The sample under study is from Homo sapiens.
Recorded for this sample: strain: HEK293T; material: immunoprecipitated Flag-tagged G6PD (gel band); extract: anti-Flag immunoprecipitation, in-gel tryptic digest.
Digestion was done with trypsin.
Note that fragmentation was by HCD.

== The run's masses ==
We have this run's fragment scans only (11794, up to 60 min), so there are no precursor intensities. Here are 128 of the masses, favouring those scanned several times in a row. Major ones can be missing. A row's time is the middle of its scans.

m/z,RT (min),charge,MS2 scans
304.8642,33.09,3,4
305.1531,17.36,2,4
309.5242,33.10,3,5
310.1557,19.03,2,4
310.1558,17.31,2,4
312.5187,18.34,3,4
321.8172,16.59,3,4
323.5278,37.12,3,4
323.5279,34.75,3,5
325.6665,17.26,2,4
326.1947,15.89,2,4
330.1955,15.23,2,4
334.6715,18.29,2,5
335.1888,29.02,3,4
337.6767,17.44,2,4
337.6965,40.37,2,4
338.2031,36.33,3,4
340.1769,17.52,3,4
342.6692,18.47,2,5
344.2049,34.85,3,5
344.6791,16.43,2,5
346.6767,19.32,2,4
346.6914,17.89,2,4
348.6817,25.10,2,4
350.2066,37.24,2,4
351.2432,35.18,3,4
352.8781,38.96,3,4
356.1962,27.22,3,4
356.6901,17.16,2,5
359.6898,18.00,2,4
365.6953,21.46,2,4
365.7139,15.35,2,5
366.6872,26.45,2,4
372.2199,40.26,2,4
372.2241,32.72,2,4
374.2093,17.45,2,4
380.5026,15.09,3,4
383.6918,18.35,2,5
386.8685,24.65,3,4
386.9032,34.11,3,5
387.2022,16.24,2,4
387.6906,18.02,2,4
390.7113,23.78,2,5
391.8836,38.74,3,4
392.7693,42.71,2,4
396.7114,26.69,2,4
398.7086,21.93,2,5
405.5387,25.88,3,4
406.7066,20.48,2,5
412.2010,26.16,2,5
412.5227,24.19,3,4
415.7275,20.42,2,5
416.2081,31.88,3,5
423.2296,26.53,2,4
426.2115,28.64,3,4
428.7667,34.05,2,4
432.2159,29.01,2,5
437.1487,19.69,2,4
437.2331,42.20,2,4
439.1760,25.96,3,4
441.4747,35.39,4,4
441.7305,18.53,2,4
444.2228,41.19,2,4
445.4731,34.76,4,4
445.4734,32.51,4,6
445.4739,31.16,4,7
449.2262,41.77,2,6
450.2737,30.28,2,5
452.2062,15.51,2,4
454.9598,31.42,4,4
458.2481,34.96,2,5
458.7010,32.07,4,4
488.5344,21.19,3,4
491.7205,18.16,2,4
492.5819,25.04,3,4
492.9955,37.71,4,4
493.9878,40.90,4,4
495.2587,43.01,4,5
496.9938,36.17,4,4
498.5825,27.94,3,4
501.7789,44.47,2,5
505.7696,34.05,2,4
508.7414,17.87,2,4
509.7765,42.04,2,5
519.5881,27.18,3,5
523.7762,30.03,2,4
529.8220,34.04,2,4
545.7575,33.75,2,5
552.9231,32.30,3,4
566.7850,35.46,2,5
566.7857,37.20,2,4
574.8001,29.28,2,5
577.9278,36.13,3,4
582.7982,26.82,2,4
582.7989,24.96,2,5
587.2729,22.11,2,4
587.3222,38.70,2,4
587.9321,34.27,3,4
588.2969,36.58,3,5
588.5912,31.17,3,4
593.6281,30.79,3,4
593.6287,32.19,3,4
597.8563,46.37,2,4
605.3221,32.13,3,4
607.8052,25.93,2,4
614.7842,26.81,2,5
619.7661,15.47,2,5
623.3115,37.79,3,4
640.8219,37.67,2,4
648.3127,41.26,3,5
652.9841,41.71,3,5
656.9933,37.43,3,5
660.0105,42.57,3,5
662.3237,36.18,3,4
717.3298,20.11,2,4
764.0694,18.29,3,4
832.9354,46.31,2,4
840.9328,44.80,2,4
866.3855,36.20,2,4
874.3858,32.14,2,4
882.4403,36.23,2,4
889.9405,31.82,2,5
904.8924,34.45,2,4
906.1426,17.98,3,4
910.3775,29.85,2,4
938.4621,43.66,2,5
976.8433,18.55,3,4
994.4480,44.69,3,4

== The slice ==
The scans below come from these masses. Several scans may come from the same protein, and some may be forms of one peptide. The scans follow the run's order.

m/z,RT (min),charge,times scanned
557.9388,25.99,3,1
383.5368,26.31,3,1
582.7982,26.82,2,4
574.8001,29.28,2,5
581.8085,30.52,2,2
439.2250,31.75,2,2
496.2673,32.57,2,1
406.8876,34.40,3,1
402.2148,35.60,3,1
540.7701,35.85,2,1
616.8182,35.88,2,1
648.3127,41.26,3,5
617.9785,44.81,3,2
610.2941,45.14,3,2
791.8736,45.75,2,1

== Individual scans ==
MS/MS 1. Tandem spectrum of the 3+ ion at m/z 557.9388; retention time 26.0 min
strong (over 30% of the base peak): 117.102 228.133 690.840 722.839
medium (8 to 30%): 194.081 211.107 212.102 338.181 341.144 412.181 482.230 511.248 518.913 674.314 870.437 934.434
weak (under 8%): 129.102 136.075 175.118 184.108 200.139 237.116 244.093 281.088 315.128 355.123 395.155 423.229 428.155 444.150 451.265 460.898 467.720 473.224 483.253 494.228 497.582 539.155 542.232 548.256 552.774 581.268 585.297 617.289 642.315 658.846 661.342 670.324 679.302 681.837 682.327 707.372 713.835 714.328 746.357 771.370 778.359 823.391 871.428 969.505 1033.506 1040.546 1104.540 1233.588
Explained peaks:
- y4, 542.232
- y5, 670.324
- y6, 771.370
- y7, 934.434
- y7++, 467.720
- y8, 1033.506
- y9, 1104.540
- y9++, 552.774
- y10, 1233.588
- y10++, 617.289
- y11++, 674.314
- y12++, 722.839
- y12+++, 482.230
- b2, 228.133
- y1-H2O, 129.102
- y6-CH4SO, 707.372
- y7-CH4SO, 870.437
- y8-CH4SO, 969.505
- y9-CH4SO, 1040.546
- y10-CH4SO++, 585.297
- y11-CH4SO++, 642.315
- y12-CH4SO++, 690.840
- y12-H2O++, 713.835
- y12-NH3++, 714.328
- y13-NH3++, 778.359
- b2-NH3, 211.107
- a2, 200.139
- int(PN-CO), 184.108
- int(PN), 212.102
- int(NE), 244.093
- int(NEA), 315.128
- int(PNE), 341.144
- int(PNEA), 412.181
- int(PNEAV), 511.248
- imm. Y, 136.075
First choice: VQPNEAVYTKM(ox)M(ox)TK - very high, 99%

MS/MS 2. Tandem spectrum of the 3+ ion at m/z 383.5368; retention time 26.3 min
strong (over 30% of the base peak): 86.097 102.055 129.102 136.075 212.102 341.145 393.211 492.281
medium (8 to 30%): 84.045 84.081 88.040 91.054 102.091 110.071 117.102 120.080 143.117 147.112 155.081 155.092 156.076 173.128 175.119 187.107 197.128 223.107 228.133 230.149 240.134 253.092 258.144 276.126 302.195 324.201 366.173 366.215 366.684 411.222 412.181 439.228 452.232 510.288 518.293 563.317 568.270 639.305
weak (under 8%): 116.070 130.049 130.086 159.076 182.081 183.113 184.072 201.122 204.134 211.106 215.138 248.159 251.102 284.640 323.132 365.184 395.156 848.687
Relative to scan 1, this peptide measures about 523.21 Da lighter. The peaks in common include that scan's b2. Moved by the same mass: scan 1's y6 to 248.159 (y2 here), y7 to 411.222 (y3 here), y8 to 510.288 (y4 here).
Explained peaks:
- y1, 147.112
- y2, 248.159
- y3, 411.222
- y4, 510.288
- b2, 228.133
- b4, 439.228
- b5, 568.270
- b6, 639.305
- y1-H2O, 129.102
- y1-NH3, 130.086
- y2-H2O, 230.149
- y2-NH3++, 116.070
- y3-H2O, 393.211
- y4-H2O, 492.281
- y5-H2O, 563.317
- y8-H2O++, 452.232
- b2-NH3, 211.106
- int(PNE-H2O), 323.132
- int(PNE), 341.145
- int(PNEA), 412.181
- imm. E-H2O, 84.045
- imm. K-NH3, 84.081
- imm. E, 102.055
- imm. Y, 136.075
First choice: VQPNEAVYTK - very high, 99%

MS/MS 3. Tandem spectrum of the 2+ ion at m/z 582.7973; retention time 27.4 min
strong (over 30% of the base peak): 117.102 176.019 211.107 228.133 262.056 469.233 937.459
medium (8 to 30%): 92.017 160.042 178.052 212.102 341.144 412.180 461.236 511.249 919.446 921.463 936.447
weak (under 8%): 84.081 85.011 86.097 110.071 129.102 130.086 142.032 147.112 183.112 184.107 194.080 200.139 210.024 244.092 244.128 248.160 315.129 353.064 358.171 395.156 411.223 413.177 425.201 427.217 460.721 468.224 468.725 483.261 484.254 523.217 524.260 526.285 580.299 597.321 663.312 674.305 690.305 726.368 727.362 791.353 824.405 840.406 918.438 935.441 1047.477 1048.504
Explained peaks: none made
First choice: unidentified

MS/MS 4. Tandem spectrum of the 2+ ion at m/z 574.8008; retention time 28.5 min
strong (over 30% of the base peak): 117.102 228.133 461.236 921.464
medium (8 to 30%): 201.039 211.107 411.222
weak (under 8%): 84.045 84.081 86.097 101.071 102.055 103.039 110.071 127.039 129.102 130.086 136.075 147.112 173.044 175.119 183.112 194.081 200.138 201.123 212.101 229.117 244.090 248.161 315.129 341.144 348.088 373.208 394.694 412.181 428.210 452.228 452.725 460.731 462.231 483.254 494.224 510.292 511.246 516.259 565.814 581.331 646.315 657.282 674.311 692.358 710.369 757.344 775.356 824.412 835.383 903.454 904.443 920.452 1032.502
The same neutral mass as scan 2, in a different charge state, but 2 min later. Shared peaks include that scan's b2, y1, y2, y3 and y4.
Explained peaks:
- y1, 147.112
- y2, 248.161
- y3, 411.222
- y4, 510.292
- y5, 581.331
- y6, 710.369
- y7, 824.412
- y8, 921.464
- y8++, 461.236
- b2, 228.133
- y1-H2O, 129.102
- y1-NH3, 130.086
- y6-H2O, 692.358
- y8-H2O, 903.454
- y8-NH3, 904.443
- y8-H2O++, 452.228
- y8-NH3++, 452.725
- y9-NH3, 1032.502
- y9-H2O++, 516.259
- b2-NH3, 211.107
- a2, 200.138
- int(PN), 212.101
- int(NE), 244.090
- int(NEA), 315.129
- int(PNE), 341.144
- int(PNEA), 412.181
- int(PNEAV), 511.246
- int(PNEAVY), 674.311
- imm. E-H2O, 84.045
- imm. K-NH3, 84.081
- imm. Q, 101.071
- imm. E, 102.055
- imm. Y, 136.075
First choice: VQPNEAVYTK - very high, 99%

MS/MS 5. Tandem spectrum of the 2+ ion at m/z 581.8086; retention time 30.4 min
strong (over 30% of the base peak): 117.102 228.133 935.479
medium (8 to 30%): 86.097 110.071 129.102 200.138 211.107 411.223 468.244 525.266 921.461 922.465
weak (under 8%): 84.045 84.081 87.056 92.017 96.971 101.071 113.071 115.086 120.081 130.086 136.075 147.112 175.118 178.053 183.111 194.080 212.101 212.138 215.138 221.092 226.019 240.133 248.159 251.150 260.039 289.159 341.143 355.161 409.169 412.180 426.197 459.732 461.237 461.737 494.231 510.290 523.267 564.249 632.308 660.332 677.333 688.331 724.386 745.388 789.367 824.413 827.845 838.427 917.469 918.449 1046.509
Compared with scan 2, this peptide measures about 14.01 Da heavier. The peaks in common include that scan's b2, y1, y2, y3 and y4.
Explained peaks:
- y1, 147.112
- y2, 248.159
- y3, 411.223
- y4, 510.290
- y6, 724.386
- y7, 838.427
- y8, 935.479
- y8++, 468.244
- b2, 228.133
- y1-H2O, 129.102
- y1-NH3, 130.086
- y8-H2O, 917.469
- y8-NH3, 918.449
- y8-NH3++, 459.732
- y9-NH3, 1046.509
- y9-H2O++, 523.267
- b2-NH3, 211.107
- a2, 200.138
- int(PN), 212.101
- int(PNE(me)), 355.161
- int(PNE(me)A), 426.197
- int(PNE(me)AV), 525.266
- int(PNE(me)AVY), 688.331
- imm. Q-NH3, 84.045
- imm. K-NH3, 84.081
- imm. N, 87.056
- imm. Q, 101.071
- imm. Y, 136.075
First choice: VQPNE(me)AVYTK - high, 90%

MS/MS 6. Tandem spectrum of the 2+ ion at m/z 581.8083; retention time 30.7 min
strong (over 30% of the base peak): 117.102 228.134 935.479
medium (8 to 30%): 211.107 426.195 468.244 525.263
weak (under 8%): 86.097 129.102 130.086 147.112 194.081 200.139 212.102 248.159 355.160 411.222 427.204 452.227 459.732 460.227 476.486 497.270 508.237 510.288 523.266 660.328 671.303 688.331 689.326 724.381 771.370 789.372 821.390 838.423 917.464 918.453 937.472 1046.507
Same precursor as scan 5 and at about the same time. The peaks in common include scan 5's y1, y2, y3, y4, y6, y7, y8 and y8++.
Explained peaks:
- y1, 147.112
- y2, 248.159
- y3, 411.222
- y4, 510.288
- y6, 724.381
- y7, 838.423
- y8, 935.479
- y8++, 468.244
- b2, 228.134
- y1-H2O, 129.102
- y1-NH3, 130.086
- y8-H2O, 917.464
- y8-NH3, 918.453
- y8-NH3++, 459.732
- y9-NH3, 1046.507
- y9-H2O++, 523.266
- b2-NH3, 211.107
- a2, 200.139
- int(PN), 212.102
- int(PNE(me)), 355.160
- int(PNE(me)A), 426.195
- int(PNE(me)AV), 525.263
- int(PNE(me)AVY), 688.331
First choice: VQPNE(me)AVYTK - high, 90%

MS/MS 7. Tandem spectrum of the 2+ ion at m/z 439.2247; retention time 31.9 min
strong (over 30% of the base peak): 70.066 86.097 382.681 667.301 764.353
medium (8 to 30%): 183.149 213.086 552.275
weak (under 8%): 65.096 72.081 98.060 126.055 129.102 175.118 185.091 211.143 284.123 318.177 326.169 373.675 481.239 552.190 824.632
Explained peaks:
- y1, 175.118
- y2, 318.177
- y3, 481.239
- y4, 552.275
- y5, 667.301
- y6, 764.353
- y6++, 382.681
- b2, 211.143
- b3, 326.169
- y6-H2O++, 373.675
- a2, 183.149
- int(PD-CO), 185.091
- int(PD), 213.086
- int(PDA), 284.123
- imm. P, 70.066
- imm. L/I, 86.097
First choice: LPDAYE(me)R - high, 90%

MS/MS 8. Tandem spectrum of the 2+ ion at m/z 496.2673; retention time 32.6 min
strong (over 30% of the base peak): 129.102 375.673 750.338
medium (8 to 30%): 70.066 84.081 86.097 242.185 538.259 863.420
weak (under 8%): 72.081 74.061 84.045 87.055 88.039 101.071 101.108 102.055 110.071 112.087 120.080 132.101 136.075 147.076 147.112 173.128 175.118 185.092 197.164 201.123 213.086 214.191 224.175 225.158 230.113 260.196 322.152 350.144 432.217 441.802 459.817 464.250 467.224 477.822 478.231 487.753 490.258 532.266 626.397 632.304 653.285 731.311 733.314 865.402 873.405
Explained peaks:
- y1, 175.118
- y3, 467.224
- y4, 538.259
- y5, 653.285
- y6, 750.338
- y6++, 375.673
- y7, 863.420
- y7++, 432.217
- b2, 242.185
- y6-NH3, 733.314
- b2-H2O, 224.175
- b2-NH3, 225.158
- a1, 101.108
- a2, 214.191
- precursor-NH3++, 487.753
- int(PD-CO), 185.092
- int(PD), 213.086
- imm. P, 70.066
- imm. E-H2O, 84.045
- imm. K-NH3, 84.081
- imm. L/I, 86.097
- imm. D, 88.039
- imm. E, 102.055
- imm. R-NH3, 112.087
- imm. Y, 136.075
First choice: KLPDAYER - high, 90%

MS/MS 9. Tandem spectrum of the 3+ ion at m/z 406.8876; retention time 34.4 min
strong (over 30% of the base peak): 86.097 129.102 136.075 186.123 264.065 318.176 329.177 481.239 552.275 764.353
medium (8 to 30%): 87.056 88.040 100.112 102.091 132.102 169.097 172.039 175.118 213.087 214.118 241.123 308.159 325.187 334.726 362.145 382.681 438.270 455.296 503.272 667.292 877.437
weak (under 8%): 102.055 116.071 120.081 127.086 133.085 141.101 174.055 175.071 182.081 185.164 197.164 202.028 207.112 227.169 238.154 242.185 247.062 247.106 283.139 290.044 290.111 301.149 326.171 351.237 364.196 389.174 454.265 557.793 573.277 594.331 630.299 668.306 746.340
Compared with scan 7, the neutral mass is about 341.21 Da heavier. The peaks in common include that scan's y1, y2, y3, y4, y6 and y6++.
Explained peaks:
- y1, 175.118
- y2, 318.176
- y3, 481.239
- y3++, 241.123
- y4, 552.275
- y6, 764.353
- y6++, 382.681
- y7, 877.437
- y8++, 503.272
- b2, 214.118
- b4, 455.296
- y2-NH3, 301.149
- y6-H2O, 746.340
- b3-NH3, 325.187
- b4-NH3, 438.270
- a1, 87.056
- a2, 186.123
- int(PD), 213.087
- int(KL), 242.185
- int(LPD), 326.171
- int(KLPD), 454.265
- imm. L/I, 86.097
- imm. D, 88.040
- imm. Y, 136.075
First choice: NVKLPDAYE(me)R - high, 90%

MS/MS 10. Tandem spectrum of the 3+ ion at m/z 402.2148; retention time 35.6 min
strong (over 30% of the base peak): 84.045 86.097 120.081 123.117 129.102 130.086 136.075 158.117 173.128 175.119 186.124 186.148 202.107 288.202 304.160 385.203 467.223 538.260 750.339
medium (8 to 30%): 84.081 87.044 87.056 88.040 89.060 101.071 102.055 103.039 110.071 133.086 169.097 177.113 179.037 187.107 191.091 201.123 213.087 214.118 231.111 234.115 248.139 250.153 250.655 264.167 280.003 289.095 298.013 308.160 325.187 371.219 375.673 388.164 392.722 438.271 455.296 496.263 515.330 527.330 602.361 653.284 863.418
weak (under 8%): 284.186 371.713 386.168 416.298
Relative to scan 9, the neutral mass is about 14.02 Da lighter. Recurring here: scan 9's b2, b4 and y1. Shifted by that mass, divided by the ion's charge: scan 9's y2 to 304.160, y3 to 467.223, y3++ to 234.115, y4 to 538.260, y6 to 750.339.
Explained peaks:
- y1, 175.119
- y2, 304.160
- y3, 467.223
- y3++, 234.115
- y4, 538.260
- y5, 653.284
- y6, 750.339
- y6++, 375.673
- y7, 863.418
- y8++, 496.263
- b2, 214.118
- b4, 455.296
- b3-NH3, 325.187
- b4-NH3, 438.271
- a1, 87.056
- a2, 186.124
- imm. E-H2O, 84.045
- imm. K-NH3, 84.081
- imm. L/I, 86.097
- imm. D, 88.040
- imm. E, 102.055
- imm. Y, 136.075
First choice: NVKLPDAYER - very high, 99%

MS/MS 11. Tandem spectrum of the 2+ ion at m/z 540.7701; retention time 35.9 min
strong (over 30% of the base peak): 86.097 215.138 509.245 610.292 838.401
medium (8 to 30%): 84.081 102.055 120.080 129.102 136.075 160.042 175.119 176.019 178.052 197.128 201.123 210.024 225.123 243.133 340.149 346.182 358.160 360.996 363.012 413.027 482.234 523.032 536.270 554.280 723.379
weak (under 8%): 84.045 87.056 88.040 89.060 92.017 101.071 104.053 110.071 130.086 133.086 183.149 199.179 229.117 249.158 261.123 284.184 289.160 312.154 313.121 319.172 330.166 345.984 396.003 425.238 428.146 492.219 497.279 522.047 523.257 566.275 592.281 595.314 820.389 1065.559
Explained peaks:
- y1, 175.119
- y2, 289.160
- y3, 346.182
- y4, 509.245
- y5, 610.292
- y6, 723.379
- y7, 838.401
- b2, 243.133
- b3, 358.160
- y4-NH3, 492.219
- y5-H2O, 592.281
- y7-H2O, 820.389
- b2-H2O, 225.123
- b3-H2O, 340.149
- b5-H2O, 554.280
- a1, 102.055
- a2, 215.138
- a3, 330.166
- int(LD-CO), 201.123
- int(LD), 229.117
- imm. E-H2O, 84.045
- imm. L/I, 86.097
- imm. N, 87.056
- imm. D, 88.040
- imm. Y, 136.075
First choice: ELDLTYGNR - very high, 99%

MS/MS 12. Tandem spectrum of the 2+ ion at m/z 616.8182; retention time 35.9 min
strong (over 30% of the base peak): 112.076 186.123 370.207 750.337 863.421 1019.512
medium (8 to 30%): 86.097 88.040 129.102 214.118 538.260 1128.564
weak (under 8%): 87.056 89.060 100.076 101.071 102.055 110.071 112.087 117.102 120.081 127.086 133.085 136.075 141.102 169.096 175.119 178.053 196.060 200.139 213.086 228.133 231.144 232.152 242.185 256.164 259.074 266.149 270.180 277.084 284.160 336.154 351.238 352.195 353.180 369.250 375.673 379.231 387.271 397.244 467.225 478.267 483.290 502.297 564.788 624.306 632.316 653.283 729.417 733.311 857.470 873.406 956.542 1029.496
Compared with scan 10, this peptide measures about 28.00 Da heavier. The peaks in common include that scan's b2, y1, y3, y4, y5, y6, y6++ and y7. Moved by the same mass: scan 10's b4 to 483.290.
Explained peaks:
- y1, 175.119
- y3, 467.225
- y4, 538.260
- y5, 653.283
- y6, 750.337
- y6++, 375.673
- y7, 863.421
- y8, 1019.512
- b2, 214.118
- b3, 370.207
- b4, 483.290
- y6-NH3, 733.311
- b3-H2O, 352.195
- b3-NH3, 353.180
- a1, 87.056
- a2, 186.123
- int(PD), 213.086
- int(K(fo)L-CO), 242.185
- int(VK(fo)), 256.164
- int(K(fo)L), 270.180
- int(VK(fo)L), 369.250
- imm. L/I, 86.097
- imm. D, 88.040
- imm. E, 102.055
- imm. R-NH3, 112.087
- imm. Y, 136.075
First choice: NVK(fo)LPDAYER - high, 90%

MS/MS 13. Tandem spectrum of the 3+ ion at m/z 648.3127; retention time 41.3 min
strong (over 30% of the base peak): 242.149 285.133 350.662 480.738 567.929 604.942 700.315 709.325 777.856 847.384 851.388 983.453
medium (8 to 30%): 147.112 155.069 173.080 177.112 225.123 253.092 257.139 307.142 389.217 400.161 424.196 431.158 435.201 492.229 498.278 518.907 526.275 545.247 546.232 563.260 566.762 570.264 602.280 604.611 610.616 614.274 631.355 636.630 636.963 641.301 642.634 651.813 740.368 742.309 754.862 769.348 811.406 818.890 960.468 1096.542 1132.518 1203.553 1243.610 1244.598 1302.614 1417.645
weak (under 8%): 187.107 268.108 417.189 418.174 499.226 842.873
Explained peaks:
- y1, 147.112
- y2, 307.142
- y3, 435.201
- y4, 563.260
- y5, 700.315
- y5++, 350.662
- y6, 847.384
- y6++, 424.196
- y7, 960.468
- y7++, 480.738
- y9, 1132.518
- y9++, 566.762
- y10, 1203.553
- y10++, 602.280
- y11, 1302.614
- y11++, 651.813
- y12, 1417.645
- y12++, 709.325
- y13++, 777.856
- y13+++, 518.907
- y14++, 851.388
- y14+++, 567.929
- y15+++, 610.616
- b2, 242.149
- b3, 389.217
- b4, 526.275
- b5, 641.301
- b6, 740.368
- b7, 811.406
- b9, 983.453
- b9++, 492.229
- b10, 1096.542
- b11, 1243.610
- b13++, 754.862
- b14++, 818.890
- y3-H2O, 417.189
- y3-NH3, 418.174
- y4-H2O, 545.247
- y4-NH3, 546.232
- y13-NH3++, 769.348
- y14-NH3++, 842.873
- b2-NH3, 225.123
- a4, 498.278
- precursor-NH3+++, 642.634
- int(HD), 253.092
- int(FH-CO), 257.139
- int(FH), 285.133
- int(FHD), 400.161
- int(FHDV), 499.226
First choice: LQFHDVAGDIFHQQC(cam)K - very high, 99%

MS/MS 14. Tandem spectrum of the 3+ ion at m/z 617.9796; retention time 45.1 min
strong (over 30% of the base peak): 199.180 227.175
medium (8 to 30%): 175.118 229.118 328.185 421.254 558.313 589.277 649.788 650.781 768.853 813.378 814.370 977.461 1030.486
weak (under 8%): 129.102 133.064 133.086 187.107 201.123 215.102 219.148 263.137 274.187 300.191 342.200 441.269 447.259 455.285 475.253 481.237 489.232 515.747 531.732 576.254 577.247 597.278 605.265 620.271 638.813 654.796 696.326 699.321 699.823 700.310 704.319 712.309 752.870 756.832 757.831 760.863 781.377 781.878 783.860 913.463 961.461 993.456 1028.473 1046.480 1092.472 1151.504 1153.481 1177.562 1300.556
Explained peaks:
- y1, 175.118
- y2, 274.187
- y3, 421.254
- y4, 558.313
- y8, 977.461
- y8++, 489.232
- y9, 1151.504
- y9++, 576.254
- y10++, 649.788
- y11++, 699.321
- y12++, 756.832
- y13++, 813.378
- b2, 227.175
- b4, 455.285
- y8-CH4SO, 913.463
- y13-CH4SO++, 781.377
- a2, 199.180
- int(DV-CO), 187.107
- int(LD-CO), 201.123
- int(DV), 215.102
- int(LD), 229.118
- int(LDV), 328.185
- int(ILD), 342.200
- int(ILDV), 441.269
- int(LDVF), 475.253
- y11++ 13C, 699.823
- y13-CH4SO++ 13C, 781.878
First choice: LILDVFC(pam)GSQM(ox)HFVR - high, 90%

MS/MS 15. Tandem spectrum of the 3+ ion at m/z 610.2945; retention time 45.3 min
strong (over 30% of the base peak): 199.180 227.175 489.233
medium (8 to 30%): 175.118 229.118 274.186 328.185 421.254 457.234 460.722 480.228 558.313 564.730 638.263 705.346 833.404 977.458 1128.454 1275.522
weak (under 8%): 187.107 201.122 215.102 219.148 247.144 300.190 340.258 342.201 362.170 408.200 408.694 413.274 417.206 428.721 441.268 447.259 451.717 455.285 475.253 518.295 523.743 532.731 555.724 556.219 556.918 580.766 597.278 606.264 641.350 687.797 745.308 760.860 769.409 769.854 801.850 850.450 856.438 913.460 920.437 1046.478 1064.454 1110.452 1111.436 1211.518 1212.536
Against scan 14, the neutral mass is about 23.06 Da lighter. The peaks in common include scan 14's b2, b4, y1, y2, y3, y4, y8 and y8++. Shifted by that mass, divided by the ion's charge: scan 14's y9 to 1128.454, y9++ to 564.730, y10++ to 638.263, y11++ to 687.797, y12++ to 745.308.
Explained peaks:
- y1, 175.118
- y2, 274.186
- y3, 421.254
- y4, 558.313
- y5, 705.346
- y6, 833.404
- y6++, 417.206
- y7, 920.437
- y7++, 460.722
- y8, 977.458
- y8++, 489.233
- y9, 1128.454
- y9++, 564.730
- y10, 1275.522
- y10++, 638.263
- y11++, 687.797
- y12++, 745.308
- y13++, 801.850
- b2, 227.175
- b3, 340.258
- b4, 455.285
- y5-CH4SO, 641.350
- y6-CH4SO, 769.409
- y6-NH3++, 408.694
- y7-CH4SO, 856.438
- y7-CH4SO++, 428.721
- y7-H2O++, 451.717
- y8-CH4SO, 913.460
- y8-CH4SO++, 457.234
- y8-H2O++, 480.228
- y9-CH4SO, 1064.454
- y9-CH4SO++, 532.731
- y9-H2O++, 555.724
- y9-NH3++, 556.219
- y10-CH4SO, 1211.518
- y10-CH4SO++, 606.264
- y13-CH4SO++, 769.854
- a2, 199.180
- int(DV-CO), 187.107
- int(LD-CO), 201.122
- int(DV), 215.102
- int(VF-CO), 219.148
- int(LD), 229.118
- int(VF), 247.144
- int(LDV), 328.185
- int(ILD), 342.201
- int(DVF), 362.170
- int(ILDV), 441.268
- int(LDVF), 475.253
First choice: LILDVFC(triox)GSQM(ox)HFVR - high, 90%

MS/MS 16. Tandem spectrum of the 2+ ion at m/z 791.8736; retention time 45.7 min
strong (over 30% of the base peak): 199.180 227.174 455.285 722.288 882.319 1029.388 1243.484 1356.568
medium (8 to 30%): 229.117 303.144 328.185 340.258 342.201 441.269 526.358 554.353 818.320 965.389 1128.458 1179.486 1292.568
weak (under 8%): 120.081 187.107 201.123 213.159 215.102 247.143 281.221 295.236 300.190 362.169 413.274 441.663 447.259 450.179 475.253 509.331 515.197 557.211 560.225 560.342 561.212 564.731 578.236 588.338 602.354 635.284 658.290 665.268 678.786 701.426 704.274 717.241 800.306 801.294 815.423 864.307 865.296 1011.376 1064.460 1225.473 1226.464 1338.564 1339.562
Against scan 15, the neutral mass is about 246.13 Da lighter. Shared peaks include that scan's b2, b3 and b4. Shifted by that mass, divided by the ion's charge: that scan's y9 to 882.319 (y7 here), y9++ to 441.663 (y7++ here), y10 to 1029.388 (y8 here), y10++ to 515.197 (y8++ here), y11++ to 564.731 (y9++ here).
Explained peaks:
- y2, 303.144
- y3, 450.179
- y4, 578.236
- y5, 665.268
- y6, 722.288
- y7, 882.319
- y7++, 441.663
- y8, 1029.388
- y8++, 515.197
- y9, 1128.458
- y9++, 564.731
- y10, 1243.484
- y11, 1356.568
- y11++, 678.786
- b2, 227.174
- b3, 340.258
- b4, 455.285
- b5, 554.353
- b6, 701.426
- y4-H2O, 560.225
- y4-NH3, 561.212
- y6-CH4SO, 658.290
- y6-H2O, 704.274
- y7-CH4SO, 818.320
- y7-H2O, 864.307
- y7-NH3, 865.296
- y8-CH4SO, 965.389
- y8-H2O, 1011.376
- y9-CH4SO, 1064.460
- y10-CH4SO, 1179.486
- y10-H2O, 1225.473
- y10-NH3, 1226.464
- y11-CH4SO, 1292.568
- y11-H2O, 1338.564
- a2, 199.180
- a5, 526.358
- int(DV-CO), 187.107
- int(LD-CO), 201.123
- int(DV), 215.102
- int(LD), 229.117
- int(VF), 247.143
- int(LDV), 328.185
- int(ILD), 342.201
- int(DVF), 362.169
- int(ILDV), 441.269
- int(LDVF), 475.253
- imm. F, 120.081
- y11-H2O 13C, 1339.562
First choice: LILDVFC(cam)GSQM(ox)HF - very high, 99%

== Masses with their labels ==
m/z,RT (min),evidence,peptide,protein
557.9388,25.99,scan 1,VQPNEAVYTKM(ox)M(ox)TK,G6PD
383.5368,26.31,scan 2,VQPNEAVYTK,G6PD
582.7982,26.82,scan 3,no label,-
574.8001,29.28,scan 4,VQPNEAVYTK,G6PD
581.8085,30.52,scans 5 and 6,VQPNE(me)AVYTK,G6PD
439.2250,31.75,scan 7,LPDAYE(me)R,G6PD
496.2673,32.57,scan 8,KLPDAYER,G6PD
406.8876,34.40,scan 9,NVKLPDAYE(me)R,G6PD
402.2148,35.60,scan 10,NVKLPDAYER,G6PD
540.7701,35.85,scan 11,ELDLTYGNR,G6PD
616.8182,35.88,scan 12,NVK(fo)LPDAYER,G6PD
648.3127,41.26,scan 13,LQFHDVAGDIFHQQC(cam)K,G6PD
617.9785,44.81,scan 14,LILDVFC(pam)GSQM(ox)HFVR,G6PD
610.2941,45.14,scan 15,LILDVFC(triox)GSQM(ox)HFVR,G6PD
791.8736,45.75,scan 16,LILDVFC(cam)GSQM(ox)HF,G6PD

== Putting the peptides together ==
- Scans 1, 2, 4, 5, 6, 7, 8, 9, 10, 11, 12, 13, 14, 15 and 16: 9 peptides of Glucose-6-phosphate 1-dehydrogenase (G6PD, P11413). These scans cover residues 371-386, 394-407, 419-427 and 430-454 of its 515 residues.